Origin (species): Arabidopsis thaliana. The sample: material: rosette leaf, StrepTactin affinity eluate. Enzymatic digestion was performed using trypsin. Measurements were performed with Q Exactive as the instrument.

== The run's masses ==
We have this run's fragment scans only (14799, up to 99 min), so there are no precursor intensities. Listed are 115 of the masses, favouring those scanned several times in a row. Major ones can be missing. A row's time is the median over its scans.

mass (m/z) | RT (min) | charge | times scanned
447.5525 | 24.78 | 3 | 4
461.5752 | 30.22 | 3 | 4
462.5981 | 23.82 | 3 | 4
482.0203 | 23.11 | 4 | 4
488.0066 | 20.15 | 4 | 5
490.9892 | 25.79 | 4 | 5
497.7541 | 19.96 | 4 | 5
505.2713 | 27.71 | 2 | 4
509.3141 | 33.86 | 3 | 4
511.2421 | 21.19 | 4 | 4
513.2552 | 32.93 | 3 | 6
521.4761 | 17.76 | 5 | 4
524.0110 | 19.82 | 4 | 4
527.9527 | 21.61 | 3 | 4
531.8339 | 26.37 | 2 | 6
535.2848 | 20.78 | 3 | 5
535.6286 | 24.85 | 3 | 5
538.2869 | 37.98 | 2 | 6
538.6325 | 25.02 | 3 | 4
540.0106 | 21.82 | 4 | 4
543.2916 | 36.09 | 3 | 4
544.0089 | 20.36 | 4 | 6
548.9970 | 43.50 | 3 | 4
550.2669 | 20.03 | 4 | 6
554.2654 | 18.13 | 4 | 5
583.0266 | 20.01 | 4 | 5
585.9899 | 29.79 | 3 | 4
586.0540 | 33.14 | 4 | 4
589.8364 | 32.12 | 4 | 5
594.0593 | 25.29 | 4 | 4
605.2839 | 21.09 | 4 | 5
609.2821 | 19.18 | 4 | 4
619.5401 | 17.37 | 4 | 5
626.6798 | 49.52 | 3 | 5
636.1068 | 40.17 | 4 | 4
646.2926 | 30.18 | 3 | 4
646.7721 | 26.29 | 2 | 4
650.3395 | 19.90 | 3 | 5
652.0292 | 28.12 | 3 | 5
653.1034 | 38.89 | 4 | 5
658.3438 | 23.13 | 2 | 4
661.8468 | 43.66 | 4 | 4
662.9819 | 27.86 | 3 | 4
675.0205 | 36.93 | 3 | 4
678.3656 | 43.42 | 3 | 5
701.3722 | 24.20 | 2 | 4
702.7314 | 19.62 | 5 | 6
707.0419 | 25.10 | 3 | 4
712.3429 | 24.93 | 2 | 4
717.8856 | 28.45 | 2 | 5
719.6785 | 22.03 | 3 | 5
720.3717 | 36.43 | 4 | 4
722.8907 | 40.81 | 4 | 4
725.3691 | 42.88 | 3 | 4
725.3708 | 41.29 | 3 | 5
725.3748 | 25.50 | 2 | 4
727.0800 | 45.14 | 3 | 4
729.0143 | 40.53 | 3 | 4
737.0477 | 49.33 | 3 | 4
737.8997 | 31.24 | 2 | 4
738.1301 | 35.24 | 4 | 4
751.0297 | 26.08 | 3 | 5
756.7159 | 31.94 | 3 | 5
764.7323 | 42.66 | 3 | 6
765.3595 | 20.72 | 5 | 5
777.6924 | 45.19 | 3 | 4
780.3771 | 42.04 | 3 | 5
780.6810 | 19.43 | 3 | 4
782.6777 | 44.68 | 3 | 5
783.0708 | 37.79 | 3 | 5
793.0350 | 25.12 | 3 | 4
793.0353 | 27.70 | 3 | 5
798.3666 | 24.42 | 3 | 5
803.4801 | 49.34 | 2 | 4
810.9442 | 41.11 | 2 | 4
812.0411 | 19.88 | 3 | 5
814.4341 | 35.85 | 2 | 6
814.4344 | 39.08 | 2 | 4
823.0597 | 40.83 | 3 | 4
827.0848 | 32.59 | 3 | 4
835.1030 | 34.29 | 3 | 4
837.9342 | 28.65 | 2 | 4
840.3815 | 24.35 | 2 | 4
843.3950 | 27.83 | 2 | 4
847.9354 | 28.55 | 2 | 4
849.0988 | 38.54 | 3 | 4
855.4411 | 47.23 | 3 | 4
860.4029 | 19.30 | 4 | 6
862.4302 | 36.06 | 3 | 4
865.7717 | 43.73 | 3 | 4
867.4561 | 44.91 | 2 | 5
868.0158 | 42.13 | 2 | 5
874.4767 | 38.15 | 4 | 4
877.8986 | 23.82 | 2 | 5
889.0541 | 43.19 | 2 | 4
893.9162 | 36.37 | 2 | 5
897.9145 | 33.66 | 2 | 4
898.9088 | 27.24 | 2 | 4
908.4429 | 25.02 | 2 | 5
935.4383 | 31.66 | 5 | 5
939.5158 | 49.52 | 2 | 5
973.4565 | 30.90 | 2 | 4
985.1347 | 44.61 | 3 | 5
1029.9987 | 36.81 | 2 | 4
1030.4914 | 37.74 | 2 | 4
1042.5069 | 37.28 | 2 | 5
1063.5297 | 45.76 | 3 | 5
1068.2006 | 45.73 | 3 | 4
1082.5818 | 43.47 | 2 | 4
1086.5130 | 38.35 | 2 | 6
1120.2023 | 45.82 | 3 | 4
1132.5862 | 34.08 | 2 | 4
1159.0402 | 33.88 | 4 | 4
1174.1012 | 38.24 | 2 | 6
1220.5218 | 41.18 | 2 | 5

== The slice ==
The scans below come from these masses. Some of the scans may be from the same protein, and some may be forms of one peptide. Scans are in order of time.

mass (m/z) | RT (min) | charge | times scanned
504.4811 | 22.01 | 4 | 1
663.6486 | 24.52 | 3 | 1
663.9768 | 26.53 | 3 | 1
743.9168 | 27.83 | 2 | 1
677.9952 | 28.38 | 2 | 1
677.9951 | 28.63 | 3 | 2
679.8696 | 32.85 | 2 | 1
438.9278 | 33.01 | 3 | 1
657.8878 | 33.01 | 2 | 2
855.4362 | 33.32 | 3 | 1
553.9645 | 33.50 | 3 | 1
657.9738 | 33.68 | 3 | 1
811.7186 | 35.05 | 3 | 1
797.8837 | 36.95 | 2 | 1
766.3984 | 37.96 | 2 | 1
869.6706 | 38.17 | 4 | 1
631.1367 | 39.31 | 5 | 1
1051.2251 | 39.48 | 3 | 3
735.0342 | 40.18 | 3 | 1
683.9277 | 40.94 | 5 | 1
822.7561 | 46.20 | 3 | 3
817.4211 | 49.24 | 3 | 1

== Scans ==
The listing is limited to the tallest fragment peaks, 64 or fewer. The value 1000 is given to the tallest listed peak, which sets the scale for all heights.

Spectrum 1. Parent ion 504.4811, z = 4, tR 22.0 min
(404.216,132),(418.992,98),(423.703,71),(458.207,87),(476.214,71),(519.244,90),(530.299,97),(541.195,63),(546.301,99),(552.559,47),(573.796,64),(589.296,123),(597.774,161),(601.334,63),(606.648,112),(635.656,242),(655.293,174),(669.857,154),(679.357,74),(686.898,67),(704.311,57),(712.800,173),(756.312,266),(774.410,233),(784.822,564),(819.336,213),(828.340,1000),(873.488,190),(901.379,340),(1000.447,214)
Peptide: VLFSGSDDGHVNMHDAEGK (confidence 0.99)
Labelled peaks: y(4) 404.22 | y(5) 519.24 | y(16)+++ 552.56 | y(11)++ 597.77 | y(12)++ 655.29 | y(13)++ 712.80 | y(14)++ 756.31 | y(15)++ 784.82 | y(16)-H2O++ 819.34 | y(16)++ 828.34 | y(8) 901.38 | y(9) 1000.45

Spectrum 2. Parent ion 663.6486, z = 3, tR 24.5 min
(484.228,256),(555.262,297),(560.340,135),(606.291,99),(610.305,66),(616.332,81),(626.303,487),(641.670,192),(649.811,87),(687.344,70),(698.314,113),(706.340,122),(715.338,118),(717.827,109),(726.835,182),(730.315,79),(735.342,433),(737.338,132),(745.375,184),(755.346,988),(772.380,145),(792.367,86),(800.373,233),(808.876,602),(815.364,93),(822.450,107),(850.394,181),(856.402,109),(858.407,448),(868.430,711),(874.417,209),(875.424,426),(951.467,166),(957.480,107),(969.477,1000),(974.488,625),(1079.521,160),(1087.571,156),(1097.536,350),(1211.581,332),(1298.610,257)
Peptide: C[Carbamidomethyl]IVFGNSNQTIEAAHDGR (confidence 0.99)
Labelled peaks: y(4) 484.23 | y(5) 555.26 | y(11)++ 606.29 | y(17)+++ 610.31 | y(6) 626.30 | y(12)++ 649.81 | y(13)-NH3++ 698.31 | y(14)-NH3++ 726.84 | y(14)++ 735.34 | y(7)-H2O 737.34 | y(7) 755.35 | y(15)++ 808.88 | y(16)++ 858.41 | y(8) 868.43 | y(9)-H2O 951.47 | y(9) 969.48 | y(10)-H2O 1079.52 | y(10) 1097.54 | y(11) 1211.58 | y(12) 1298.61

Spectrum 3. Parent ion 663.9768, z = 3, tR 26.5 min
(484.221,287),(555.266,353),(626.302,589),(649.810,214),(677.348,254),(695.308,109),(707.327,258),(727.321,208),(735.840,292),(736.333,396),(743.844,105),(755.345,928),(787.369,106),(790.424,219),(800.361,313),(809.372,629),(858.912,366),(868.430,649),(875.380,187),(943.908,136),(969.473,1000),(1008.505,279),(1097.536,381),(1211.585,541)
Against scan 2, this peptide measures about 0.98 Da heavier. The peaks in common include that scan's y(5), y(6), y(7), y(8), y(9), y(10), y(11) and y(12)++. Moved by the same mass, divided by the ion's charge: scan 2's y(14)++ to 735.84, y(15)++ to 809.37, y(16)++ to 858.91.
Peptide: C[Carbamidomethyl]IVFGN[Deamidated]SNQTIEAAHDGR (confidence 0.90) / C[Carbamidomethyl]IVFGNSN[Deamidated]QTIEAAHDGR (confidence 0.05)
Same sequence; the site is what is uncertain.
Labelled peaks, taking the likeliest candidate: y(4) 484.22 | y(5) 555.27 | y(6) 626.30 | y(12)++ 649.81 | y(13)++ 707.33 | y(14)-NH3++ 727.32 | y(14)++ 735.84 | y(7) 755.35 | y(15)-H2O++ 800.36 | y(15)++ 809.37 | y(16)++ 858.91 | y(8) 868.43 | b(8)-H2O 875.38 | y(9) 969.47 | y(10) 1097.54 | y(11) 1211.59

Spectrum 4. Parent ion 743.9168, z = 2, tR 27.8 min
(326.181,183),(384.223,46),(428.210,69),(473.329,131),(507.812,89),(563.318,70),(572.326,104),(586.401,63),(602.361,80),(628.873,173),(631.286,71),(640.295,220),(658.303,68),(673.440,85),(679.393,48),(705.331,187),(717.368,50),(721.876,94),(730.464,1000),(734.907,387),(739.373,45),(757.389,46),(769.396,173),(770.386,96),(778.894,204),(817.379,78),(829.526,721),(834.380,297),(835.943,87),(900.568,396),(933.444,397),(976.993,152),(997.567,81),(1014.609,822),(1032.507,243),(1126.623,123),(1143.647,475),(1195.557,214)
Peptide: ETLENAVGSIGIRK (confidence 0.99)
Labelled peaks: y(10)++ 507.81 | y(11)-H2O++ 563.32 | y(11)++ 572.33 | y(5) 586.40 | y(12)++ 628.87 | b(6)-H2O 640.30 | b(6) 658.30 | y(6) 673.44 | y(13)++ 679.39 | y(7) 730.46 | prec-H2O++ 734.91 | b(7)-H2O 739.37 | y(8) 829.53 | y(9) 900.57 | y(10)-NH3 997.57 | y(10) 1014.61 | y(11)-NH3 1126.62 | y(11) 1143.65

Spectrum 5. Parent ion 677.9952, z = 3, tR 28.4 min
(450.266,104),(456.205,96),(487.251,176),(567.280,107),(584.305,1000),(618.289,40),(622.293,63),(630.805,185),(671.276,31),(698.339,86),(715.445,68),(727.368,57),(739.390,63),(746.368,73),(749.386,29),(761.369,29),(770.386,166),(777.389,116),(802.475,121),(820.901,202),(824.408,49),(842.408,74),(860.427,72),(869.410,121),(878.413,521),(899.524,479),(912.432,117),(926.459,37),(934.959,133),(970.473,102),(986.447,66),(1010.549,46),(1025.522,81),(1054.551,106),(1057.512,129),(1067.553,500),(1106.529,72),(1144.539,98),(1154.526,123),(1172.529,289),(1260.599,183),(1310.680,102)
Peptide: YLDSGADDKPSLWPPENK (confidence 0.99)
Labelled peaks: y(4) 487.25 | y(5)-NH3 567.28 | y(5) 584.31 | y(6) 770.39 | y(14)++ 777.39 | y(15)++ 820.90 | y(16)-H2O++ 869.41 | y(16)++ 878.41 | y(17)++ 934.96 | y(9) 1067.55 | y(11) 1310.68

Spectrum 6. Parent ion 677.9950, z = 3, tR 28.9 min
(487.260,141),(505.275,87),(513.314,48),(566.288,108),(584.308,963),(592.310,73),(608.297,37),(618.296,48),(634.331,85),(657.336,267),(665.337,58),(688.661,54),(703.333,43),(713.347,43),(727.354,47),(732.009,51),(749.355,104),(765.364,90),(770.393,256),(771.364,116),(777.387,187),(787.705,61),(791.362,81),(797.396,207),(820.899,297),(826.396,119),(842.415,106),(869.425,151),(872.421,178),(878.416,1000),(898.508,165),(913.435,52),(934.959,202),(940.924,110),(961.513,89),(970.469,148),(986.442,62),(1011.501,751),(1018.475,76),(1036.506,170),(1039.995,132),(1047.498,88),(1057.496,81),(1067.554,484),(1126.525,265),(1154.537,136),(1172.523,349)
The same precursor as scan 5 and at about the same time. The peaks in common include that scan's y(4), y(5), y(6), y(9), y(14)++, y(15)++, y(16)++ and y(17)++.
Peptide: YLDSGADDKPSLWPPENK (confidence 0.99)
Labelled peaks: y(4) 487.26 | y(5)-H2O 566.29 | y(5) 584.31 | y(12)++ 713.35 | y(6) 770.39 | y(14)++ 777.39 | y(15)++ 820.90 | y(16)++ 878.42 | y(17)++ 934.96 | y(9) 1067.55

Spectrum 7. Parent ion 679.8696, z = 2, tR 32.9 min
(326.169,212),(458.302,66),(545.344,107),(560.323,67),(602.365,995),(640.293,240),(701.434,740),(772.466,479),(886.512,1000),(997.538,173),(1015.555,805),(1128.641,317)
Compared with scan 4, this peptide measures about 128.09 Da lighter. Moved by the same mass: that scan's y(5) to 458.30 (y(4) here), y(6) to 545.34 (y(5) here), y(7) to 602.37 (y(6) here), y(8) to 701.43 (y(7) here), y(9) to 772.47 (y(8) here).
Peptide: ETLENAVGSIGIR (confidence 0.99)
Labelled peaks: b(3)-H2O 326.17 | y(4) 458.30 | y(5) 545.34 | y(6) 602.37 | b(6)-H2O 640.29 | y(7) 701.43 | y(8) 772.47 | y(9) 886.51 | y(10)-H2O 997.54 | y(10) 1015.56 | y(11) 1128.64

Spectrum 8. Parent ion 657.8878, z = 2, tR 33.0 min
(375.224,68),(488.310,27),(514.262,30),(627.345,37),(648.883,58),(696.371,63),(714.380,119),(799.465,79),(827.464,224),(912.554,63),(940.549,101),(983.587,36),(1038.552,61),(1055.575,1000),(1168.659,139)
Peptide: RLDELSIIDLK (confidence 0.99)
Labelled peaks: y(3) 375.22 | y(4) 488.31 | b(4) 514.26 | b(5) 627.35 | prec-H2O++ 648.88 | b(6)-H2O 696.37 | b(6) 714.38 | a(7) 799.47 | b(7) 827.46 | a(8) 912.55 | b(8) 940.55 | b(9)-NH3 1038.55 | b(9) 1055.58 | b(10) 1168.66

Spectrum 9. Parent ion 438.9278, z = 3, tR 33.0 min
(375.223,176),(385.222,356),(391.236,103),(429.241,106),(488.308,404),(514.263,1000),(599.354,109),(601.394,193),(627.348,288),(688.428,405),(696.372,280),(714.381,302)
The same neutral mass as scan 8, at another charge and at about the same time. Recurring here: scan 8's b(4), b(5), b(6), y(3) and y(4).
Peptide: RLDELSIIDLK (confidence 0.99)
Labelled peaks: y(3) 375.22 | b(3) 385.22 | y(4) 488.31 | b(4) 514.26 | a(5) 599.35 | y(5) 601.39 | b(5) 627.35 | y(6) 688.43 | b(6)-H2O 696.37 | b(6) 714.38

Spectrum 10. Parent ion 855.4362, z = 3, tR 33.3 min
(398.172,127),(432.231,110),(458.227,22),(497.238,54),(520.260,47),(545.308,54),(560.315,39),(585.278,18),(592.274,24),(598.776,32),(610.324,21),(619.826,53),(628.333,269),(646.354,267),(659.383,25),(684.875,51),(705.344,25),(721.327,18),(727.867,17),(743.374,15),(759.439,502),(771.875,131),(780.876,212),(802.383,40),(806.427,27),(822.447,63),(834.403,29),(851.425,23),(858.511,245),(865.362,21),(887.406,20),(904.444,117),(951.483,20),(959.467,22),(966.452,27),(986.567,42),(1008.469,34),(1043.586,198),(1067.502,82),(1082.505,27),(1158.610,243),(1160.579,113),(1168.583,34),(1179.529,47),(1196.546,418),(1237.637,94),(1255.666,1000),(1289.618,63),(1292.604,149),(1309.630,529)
Peptide: TSSSIEK[Carbamidomethyl]NYELPDGQVITIGAER (confidence 0.50) / TSSSIE[Carbamidomethyl]KNYELPDGQVITIGAER (confidence 0.20) / something unlisted (confidence 0.30)
Same sequence; the site is what is uncertain.
Labelled peaks, taking the likeliest candidate: b(5)-H2O 458.23 | internal-PDGQV 497.24 | y(5) 545.31 | internal-EK[Carbamidomethyl]NY 592.27 | b(10)++ 598.78 | internal-PDGQVI 610.32 | y(12)-NH3++ 619.83 | y(12)++ 628.33 | y(6) 646.35 | y(13)++ 684.88 | y(7) 759.44 | y(8) 858.51 | b(8)-NH3 887.41 | b(8) 904.44 | y(9) 986.57 | y(10) 1043.59 | b(9) 1067.50 | y(11) 1158.61 | b(10)-NH3 1179.53 | b(10) 1196.55 | y(12) 1255.67 | b(11)-NH3 1292.60 | b(11) 1309.63

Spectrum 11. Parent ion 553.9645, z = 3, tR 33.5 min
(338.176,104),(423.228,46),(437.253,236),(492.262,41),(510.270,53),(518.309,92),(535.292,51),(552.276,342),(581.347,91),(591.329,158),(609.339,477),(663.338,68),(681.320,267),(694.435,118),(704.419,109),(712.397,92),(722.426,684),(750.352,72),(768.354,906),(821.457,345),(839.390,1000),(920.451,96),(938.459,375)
Peptide: KFFSVIVASEDVYR (confidence 0.99)
Labelled peaks: y(3) 437.25 | b(4)-H2O 492.26 | b(4) 510.27 | y(4) 552.28 | a(5) 581.35 | b(5)-H2O 591.33 | b(5) 609.34 | y(5) 681.32 | b(6)-H2O 704.42 | b(6) 722.43 | y(6) 768.35 | y(7) 839.39 | y(8)-H2O 920.45 | y(8) 938.46

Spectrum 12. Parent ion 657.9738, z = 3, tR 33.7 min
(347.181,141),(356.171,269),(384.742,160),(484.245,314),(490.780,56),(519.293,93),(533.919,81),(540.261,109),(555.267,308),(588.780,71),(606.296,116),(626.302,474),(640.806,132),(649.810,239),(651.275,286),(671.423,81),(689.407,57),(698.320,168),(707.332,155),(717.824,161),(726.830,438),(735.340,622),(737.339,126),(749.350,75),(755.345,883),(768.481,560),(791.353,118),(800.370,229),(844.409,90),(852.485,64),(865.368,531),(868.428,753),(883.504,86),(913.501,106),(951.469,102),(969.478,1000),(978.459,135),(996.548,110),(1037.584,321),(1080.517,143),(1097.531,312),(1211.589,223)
Peptide: no peptide assigned

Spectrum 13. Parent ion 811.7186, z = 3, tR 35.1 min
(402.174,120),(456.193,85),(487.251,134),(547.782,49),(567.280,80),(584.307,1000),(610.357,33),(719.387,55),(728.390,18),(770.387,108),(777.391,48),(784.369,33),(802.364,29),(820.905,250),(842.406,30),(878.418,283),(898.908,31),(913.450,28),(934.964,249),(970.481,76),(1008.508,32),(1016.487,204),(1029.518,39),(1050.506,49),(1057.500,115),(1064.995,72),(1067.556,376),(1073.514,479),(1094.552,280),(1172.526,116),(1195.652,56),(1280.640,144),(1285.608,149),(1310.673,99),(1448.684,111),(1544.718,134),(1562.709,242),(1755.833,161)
Against scan 5, this peptide measures about 401.17 Da heavier. Recurring here: scan 5's y(5), y(6), y(9), y(11), y(14)++, y(15)++, y(16)++ and y(17)++.
Peptide: TWNYLDSGADDKPSLWPPENK (confidence 0.99)
Labelled peaks: b(3) 402.17 | y(4) 487.25 | y(5)-NH3 567.28 | y(5) 584.31 | y(6) 770.39 | y(14)++ 777.39 | y(15)++ 820.91 | y(16)++ 878.42 | y(17)++ 934.96 | y(18)++ 1016.49 | y(19)-NH3++ 1065.00 | y(9) 1067.56 | y(19)++ 1073.51 | y(10) 1195.65 | y(11) 1310.67 | y(16) 1755.83

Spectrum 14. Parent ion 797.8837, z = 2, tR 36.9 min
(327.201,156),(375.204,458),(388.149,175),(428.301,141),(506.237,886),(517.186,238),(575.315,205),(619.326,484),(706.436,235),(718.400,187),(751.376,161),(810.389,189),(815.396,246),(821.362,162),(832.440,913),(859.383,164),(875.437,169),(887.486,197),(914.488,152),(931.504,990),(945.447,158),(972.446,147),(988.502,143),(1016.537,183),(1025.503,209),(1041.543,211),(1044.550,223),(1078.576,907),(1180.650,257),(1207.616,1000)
Peptide: DGSQEFVNVLMNNK (confidence 0.99)
Labelled peaks: internal-NVL 327.20 | y(3) 375.20 | b(4) 388.15 | y(4) 506.24 | b(5) 517.19 | y(5) 619.33 | y(6) 718.40 | y(7)-NH3 815.40 | y(7) 832.44 | y(8)-NH3 914.49 | y(8) 931.50 | y(9) 1078.58 | y(10) 1207.62

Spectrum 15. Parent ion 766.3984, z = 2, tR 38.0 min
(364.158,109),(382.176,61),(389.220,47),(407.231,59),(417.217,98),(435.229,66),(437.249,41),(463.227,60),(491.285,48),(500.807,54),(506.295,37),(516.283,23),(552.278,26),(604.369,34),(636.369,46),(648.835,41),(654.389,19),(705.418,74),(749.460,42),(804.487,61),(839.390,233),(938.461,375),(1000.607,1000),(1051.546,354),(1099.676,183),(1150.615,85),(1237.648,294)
Against scan 11, the neutral mass is about 128.09 Da lighter. The peaks in common include that scan's y(3), y(4), y(7) and y(8). Moved by the same mass: scan 11's b(4) to 382.18 (b(3) here).
Peptide: FFSVIVASEDVYR (confidence 0.99)
Labelled peaks: b(3) 382.18 | y(3) 437.25 | y(4) 552.28 | y(7) 839.39 | y(8) 938.46 | y(9) 1051.55 | y(10) 1150.62 | y(11) 1237.65

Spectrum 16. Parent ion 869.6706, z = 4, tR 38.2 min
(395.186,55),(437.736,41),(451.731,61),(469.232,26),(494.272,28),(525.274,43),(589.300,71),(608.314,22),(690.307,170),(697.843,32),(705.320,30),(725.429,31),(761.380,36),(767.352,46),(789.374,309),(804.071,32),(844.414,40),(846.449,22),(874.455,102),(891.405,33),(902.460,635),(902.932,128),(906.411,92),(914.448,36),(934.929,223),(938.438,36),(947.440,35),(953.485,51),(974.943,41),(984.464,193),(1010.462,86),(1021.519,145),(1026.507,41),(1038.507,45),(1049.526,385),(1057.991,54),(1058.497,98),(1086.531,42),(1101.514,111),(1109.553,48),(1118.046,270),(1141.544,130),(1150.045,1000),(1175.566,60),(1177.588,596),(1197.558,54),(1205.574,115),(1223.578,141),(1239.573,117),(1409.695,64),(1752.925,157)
Peptide: FRC[Carbamidomethyl]PEVLFQPSFVGMEAAGIHETTYNSIM[Oxidation]K (confidence 0.75) / FRC[Carbamidomethyl]PEVLFQPSFVGM[Oxidation]EAAGIHETTYNSIMK (confidence 0.15)
Same sequence; the site is what is uncertain.
Labelled peaks, taking the likeliest candidate: b(6)++ 395.19 | b(7)++ 451.73 | y(4) 494.27 | b(8)++ 525.27 | b(9)++ 589.30 | y(5) 608.31 | b(5) 690.31 | a(6) 761.38 | b(6) 789.37 | b(7) 902.46 | y(17)-CH4SO++ 902.93 | y(16)++ 906.41 | y(17)++ 934.93 | y(18)++ 984.46 | b(8) 1049.53 | y(19)++ 1057.99 | y(19)++ isotope 1058.50 | y(20)++ 1101.51 | y(21)-CH4SO++ 1118.05 | y(21)-NH3++ 1141.54 | y(21)++ 1150.05 | y(10)-CH4SO 1175.57 | b(9) 1177.59 | y(22)-NH3++ 1205.57 | y(10) 1239.57 | y(12) 1409.70

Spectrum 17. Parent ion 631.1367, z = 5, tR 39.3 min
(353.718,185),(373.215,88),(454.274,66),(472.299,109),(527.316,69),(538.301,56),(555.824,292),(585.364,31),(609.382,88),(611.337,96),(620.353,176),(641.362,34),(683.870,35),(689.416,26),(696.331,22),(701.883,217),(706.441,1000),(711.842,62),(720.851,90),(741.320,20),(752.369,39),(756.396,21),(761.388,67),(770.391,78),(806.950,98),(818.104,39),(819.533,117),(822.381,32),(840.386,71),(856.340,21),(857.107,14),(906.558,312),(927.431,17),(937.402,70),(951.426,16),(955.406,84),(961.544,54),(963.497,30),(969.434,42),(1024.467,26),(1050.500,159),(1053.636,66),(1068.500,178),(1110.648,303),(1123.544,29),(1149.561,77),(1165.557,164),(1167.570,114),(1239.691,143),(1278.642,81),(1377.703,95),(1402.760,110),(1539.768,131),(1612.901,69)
Peptide: TTGIVLDSGDGVSHTVPIYEGFSLPHAILR (confidence 0.85) / something unlisted (confidence 0.15)
Labelled peaks: y(6)++ 353.72 | b(4) 373.22 | b(5)-H2O 454.27 | y(9)++ 527.32 | y(14)+++ 538.30 | y(10)++ 555.82 | b(6) 585.36 | y(5) 609.38 | y(11)-H2O++ 611.34 | y(11)++ 620.35 | y(6)-NH3 689.42 | y(12)++ 701.88 | y(6) 706.44 | b(15)-H2O++ 711.84 | b(15)++ 720.85 | b(16)-H2O++ 761.39 | b(16)++ 770.39 | y(14)++ 806.95 | y(23)+++ 818.10 | y(7) 819.53 | y(8) 906.56 | y(9) 1053.64 | y(10) 1110.65 | b(22)++ 1123.54 | y(11) 1239.69 | y(12) 1402.76 | b(16) 1539.77 | y(14) 1612.90

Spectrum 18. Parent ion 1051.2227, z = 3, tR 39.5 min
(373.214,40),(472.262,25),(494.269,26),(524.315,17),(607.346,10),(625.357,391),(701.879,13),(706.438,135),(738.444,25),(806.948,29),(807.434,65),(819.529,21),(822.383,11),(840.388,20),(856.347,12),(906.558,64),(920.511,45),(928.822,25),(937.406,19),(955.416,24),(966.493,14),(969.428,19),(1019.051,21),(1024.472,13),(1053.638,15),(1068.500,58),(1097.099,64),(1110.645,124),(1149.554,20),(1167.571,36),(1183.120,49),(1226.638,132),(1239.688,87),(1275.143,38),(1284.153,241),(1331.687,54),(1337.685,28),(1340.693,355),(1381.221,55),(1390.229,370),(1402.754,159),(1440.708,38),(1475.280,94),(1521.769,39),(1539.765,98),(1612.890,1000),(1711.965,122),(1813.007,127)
Same neutral mass as scan 17, in a different charge state and at about the same time. Shared peaks include scan 17's y(7), y(8), y(10), y(11), y(12), y(12)++, y(14) and y(14)++.
Peptide: TTGIVLDSGDGVSHTVPIYEGFSLPHAILR (confidence 0.95)
Labelled peaks: y(12)++ 701.88 | y(6) 706.44 | y(14)++ 806.95 | y(7) 819.53 | y(8) 906.56 | y(18)++ 1019.05 | y(20)++ 1097.10 | y(10) 1110.65 | y(22)++ 1183.12 | y(23)++ 1226.64 | y(11) 1239.69 | y(24)-H2O++ 1275.14 | y(24)++ 1284.15 | y(25)++ 1340.69 | y(26)-H2O++ 1381.22 | y(26)++ 1390.23 | y(12) 1402.75 | b(15) 1440.71 | y(28)++ 1475.28 | b(16)-H2O 1521.77 | b(16) 1539.77 | y(14) 1612.89 | y(15) 1711.97 | y(16) 1813.01

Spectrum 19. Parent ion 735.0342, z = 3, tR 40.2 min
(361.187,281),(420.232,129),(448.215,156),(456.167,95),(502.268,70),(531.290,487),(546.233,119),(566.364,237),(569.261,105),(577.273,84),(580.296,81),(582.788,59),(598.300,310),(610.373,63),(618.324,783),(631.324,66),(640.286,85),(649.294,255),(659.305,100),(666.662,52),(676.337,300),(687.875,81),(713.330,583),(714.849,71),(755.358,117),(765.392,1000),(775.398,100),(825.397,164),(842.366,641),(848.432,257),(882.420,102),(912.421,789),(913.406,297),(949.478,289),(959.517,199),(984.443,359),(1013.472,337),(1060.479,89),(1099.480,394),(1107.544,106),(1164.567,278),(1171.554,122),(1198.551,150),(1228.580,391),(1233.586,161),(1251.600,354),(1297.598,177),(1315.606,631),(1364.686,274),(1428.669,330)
Peptide: DLYGNIVLSGGTTM[Oxidation]FSGIADR (confidence 0.99)
Labelled peaks: y(3) 361.19 | y(5) 531.29 | b(5)-NH3 546.23 | y(11)-H2O++ 577.27 | y(6) 618.32 | y(13)-H2O++ 649.29 | b(6)-NH3 659.31 | b(6) 676.34 | y(14)++ 714.85 | y(15)-H2O++ 755.36 | y(7) 765.39 | b(7) 775.40 | y(8)-CH4SO 848.43 | y(8) 912.42 | y(9)-CH4SO 949.48 | y(9) 1013.47 | y(11)-CH4SO 1107.54 | y(12)-CH4SO 1164.57 | y(11) 1171.55 | y(12) 1228.58 | y(13)-CH4SO 1251.60 | y(13)-H2O 1297.60 | y(13) 1315.61 | y(14)-CH4SO 1364.69 | y(14) 1428.67

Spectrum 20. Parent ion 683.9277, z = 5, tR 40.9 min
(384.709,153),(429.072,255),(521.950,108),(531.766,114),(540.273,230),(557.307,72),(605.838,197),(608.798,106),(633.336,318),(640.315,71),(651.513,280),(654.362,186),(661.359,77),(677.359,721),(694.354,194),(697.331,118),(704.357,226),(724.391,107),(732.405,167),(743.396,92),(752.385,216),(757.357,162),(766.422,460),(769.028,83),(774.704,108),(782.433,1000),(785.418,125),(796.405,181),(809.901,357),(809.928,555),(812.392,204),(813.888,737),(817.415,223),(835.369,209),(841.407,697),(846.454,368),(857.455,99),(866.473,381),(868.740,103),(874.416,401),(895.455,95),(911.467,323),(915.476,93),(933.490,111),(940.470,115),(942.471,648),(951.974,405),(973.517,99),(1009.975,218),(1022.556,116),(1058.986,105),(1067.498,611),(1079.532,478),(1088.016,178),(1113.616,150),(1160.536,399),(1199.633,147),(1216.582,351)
Peptide: YPIEHGVVSNWDDMEKIWHHTFYNELR (confidence 0.90)
Labelled peaks: y(8)++ 540.27 | internal-EKIW 557.31 | y(9)++ 608.80 | internal-PIEHGV 633.34 | b(5) 640.32 | y(5) 694.35 | b(6) 697.33 | b(7) 796.41 | y(6) 841.41 | b(8) 895.46 | y(7) 942.47 | y(15)++ 1009.98 | y(16)-NH3++ 1058.99 | y(16)++ 1067.50 | y(8) 1079.53 | y(17)++ 1160.54 | y(9) 1216.58

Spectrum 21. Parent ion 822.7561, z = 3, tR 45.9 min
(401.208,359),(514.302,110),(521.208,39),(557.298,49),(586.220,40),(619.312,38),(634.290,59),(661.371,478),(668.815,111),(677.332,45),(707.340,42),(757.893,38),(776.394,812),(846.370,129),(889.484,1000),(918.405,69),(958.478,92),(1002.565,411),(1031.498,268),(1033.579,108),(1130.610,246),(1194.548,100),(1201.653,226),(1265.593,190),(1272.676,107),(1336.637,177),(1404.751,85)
Peptide: GKPDPEM[Oxidation]FIYAAQLLDFIPER (confidence 0.99)
Labelled peaks: y(3) 401.21 | y(4) 514.30 | internal-PEM[Oxidation]F 521.21 | y(9)-NH3++ 557.30 | internal-PDPEM[Oxidation] 586.22 | internal-PEM[Oxidation]FI 634.29 | y(5) 661.37 | b(12)++ 668.82 | b(7)-CH4SO 707.34 | y(6) 776.39 | y(7) 889.48 | b(8) 918.41 | y(8) 1002.57 | b(9) 1031.50 | y(9) 1130.61 | b(10) 1194.55 | y(10) 1201.65 | b(11) 1265.59 | y(11) 1272.68 | b(12) 1336.64

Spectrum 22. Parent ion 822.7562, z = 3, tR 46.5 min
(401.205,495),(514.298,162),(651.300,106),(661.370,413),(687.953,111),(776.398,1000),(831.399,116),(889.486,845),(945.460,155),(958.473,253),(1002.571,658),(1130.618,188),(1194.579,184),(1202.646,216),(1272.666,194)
The same precursor as scan 21. The peaks in common include that scan's y(4), y(5), y(6), y(7), y(8) and y(9).
Peptide: GKPDPEM[Oxidation]FIYAAQLLDFIPER (confidence 0.90)
Labelled peaks: y(4) 514.30 | y(5) 661.37 | y(6) 776.40 | y(7) 889.49 | y(8) 1002.57 | y(9) 1130.62

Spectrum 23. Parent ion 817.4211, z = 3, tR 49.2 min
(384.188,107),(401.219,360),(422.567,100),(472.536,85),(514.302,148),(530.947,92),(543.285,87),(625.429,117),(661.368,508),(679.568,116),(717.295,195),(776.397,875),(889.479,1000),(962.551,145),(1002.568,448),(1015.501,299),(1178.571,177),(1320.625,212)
Relative to scan 21, this peptide measures about 16.00 Da lighter. Shared peaks include that scan's y(3), y(4), y(5), y(6), y(7) and y(8). Shifted by that mass: that scan's b(9) to 1015.50, b(12) to 1320.63.
Peptide: GKPDPEMFIYAAQLLDFIPER (confidence 0.90)
Labelled peaks: y(3)-NH3 384.19 | y(3) 401.22 | y(4) 514.30 | y(5) 661.37 | internal-PDPEMF 717.30 | y(6) 776.40 | y(7) 889.48 | y(8) 1002.57 | b(9) 1015.50 | b(10) 1178.57 | b(12) 1320.63

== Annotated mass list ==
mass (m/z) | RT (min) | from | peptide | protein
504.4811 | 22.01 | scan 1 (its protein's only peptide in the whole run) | VLFSGSDDGHVNMHDAEGK | VIP3 (rests on one peptide)
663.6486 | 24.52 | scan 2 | C[Carbamidomethyl]IVFGNSNQTIEAAHDGR | PYRP2
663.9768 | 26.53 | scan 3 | C[Carbamidomethyl]IVFGN[Deamidated]SNQTIEAAHDGR (site uncertain) | PYRP2
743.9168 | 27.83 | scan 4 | ETLENAVGSIGIRK | PYRP2
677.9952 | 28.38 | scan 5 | YLDSGADDKPSLWPPENK | PYRP2
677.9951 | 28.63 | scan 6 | YLDSGADDKPSLWPPENK | PYRP2
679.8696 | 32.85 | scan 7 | ETLENAVGSIGIR | PYRP2
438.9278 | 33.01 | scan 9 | RLDELSIIDLK | PYRP2
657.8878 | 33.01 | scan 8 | RLDELSIIDLK | PYRP2
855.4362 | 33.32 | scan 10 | TSSSIEK[Carbamidomethyl]NYELPDGQVITIGAER (uncertain) | ACT8 (or a close relative), if the peptide is right
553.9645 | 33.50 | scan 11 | KFFSVIVASEDVYR | PYRP2
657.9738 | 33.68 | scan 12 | unknown | -
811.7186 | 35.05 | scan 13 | TWNYLDSGADDKPSLWPPENK | PYRP2
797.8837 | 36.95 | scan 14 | DGSQEFVNVLMNNK | PYRP2
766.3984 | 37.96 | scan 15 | FFSVIVASEDVYR | PYRP2
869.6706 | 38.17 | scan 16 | FRC[Carbamidomethyl]PEVLFQPSFVGMEAAGIHETTYNSIM[Oxidation]K (site uncertain) | ACT8 (or a close relative)
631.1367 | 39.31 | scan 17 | TTGIVLDSGDGVSHTVPIYEGFSLPHAILR | ACT8 (or a close relative)
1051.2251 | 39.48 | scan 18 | TTGIVLDSGDGVSHTVPIYEGFSLPHAILR | ACT8 (or a close relative)
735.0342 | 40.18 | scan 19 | DLYGNIVLSGGTTM[Oxidation]FSGIADR | ACT8 (or a close relative)
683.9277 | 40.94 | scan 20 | YPIEHGVVSNWDDMEKIWHHTFYNELR | ACT8 (or a close relative)
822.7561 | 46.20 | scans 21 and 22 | GKPDPEM[Oxidation]FIYAAQLLDFIPER | PYRP2
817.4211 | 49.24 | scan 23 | GKPDPEMFIYAAQLLDFIPER | PYRP2

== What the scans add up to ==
- Scans 2, 3, 4, 5, 6, 7, 8, 9, 11, 13, 14, 15, 21, 22 and 23: 10 peptides of 5-amino-6-(5-phospho-D-ribitylamino)uracil phosphatase, chloroplastic (PYRP2, Q9LDD5). These scans cover residues 87-107, 215-228, 240-305 and 329-339 of its 373 residues.
- Scans 16, 17, 18, 19 and 20: 4 peptides of Actin-8 (ACT8, Q96293). These scans cover residues 71-97, 150-179, 257-286 and 294-314 of its 377 residues. Each could also come from a close relative. Scan 10 may belong here too.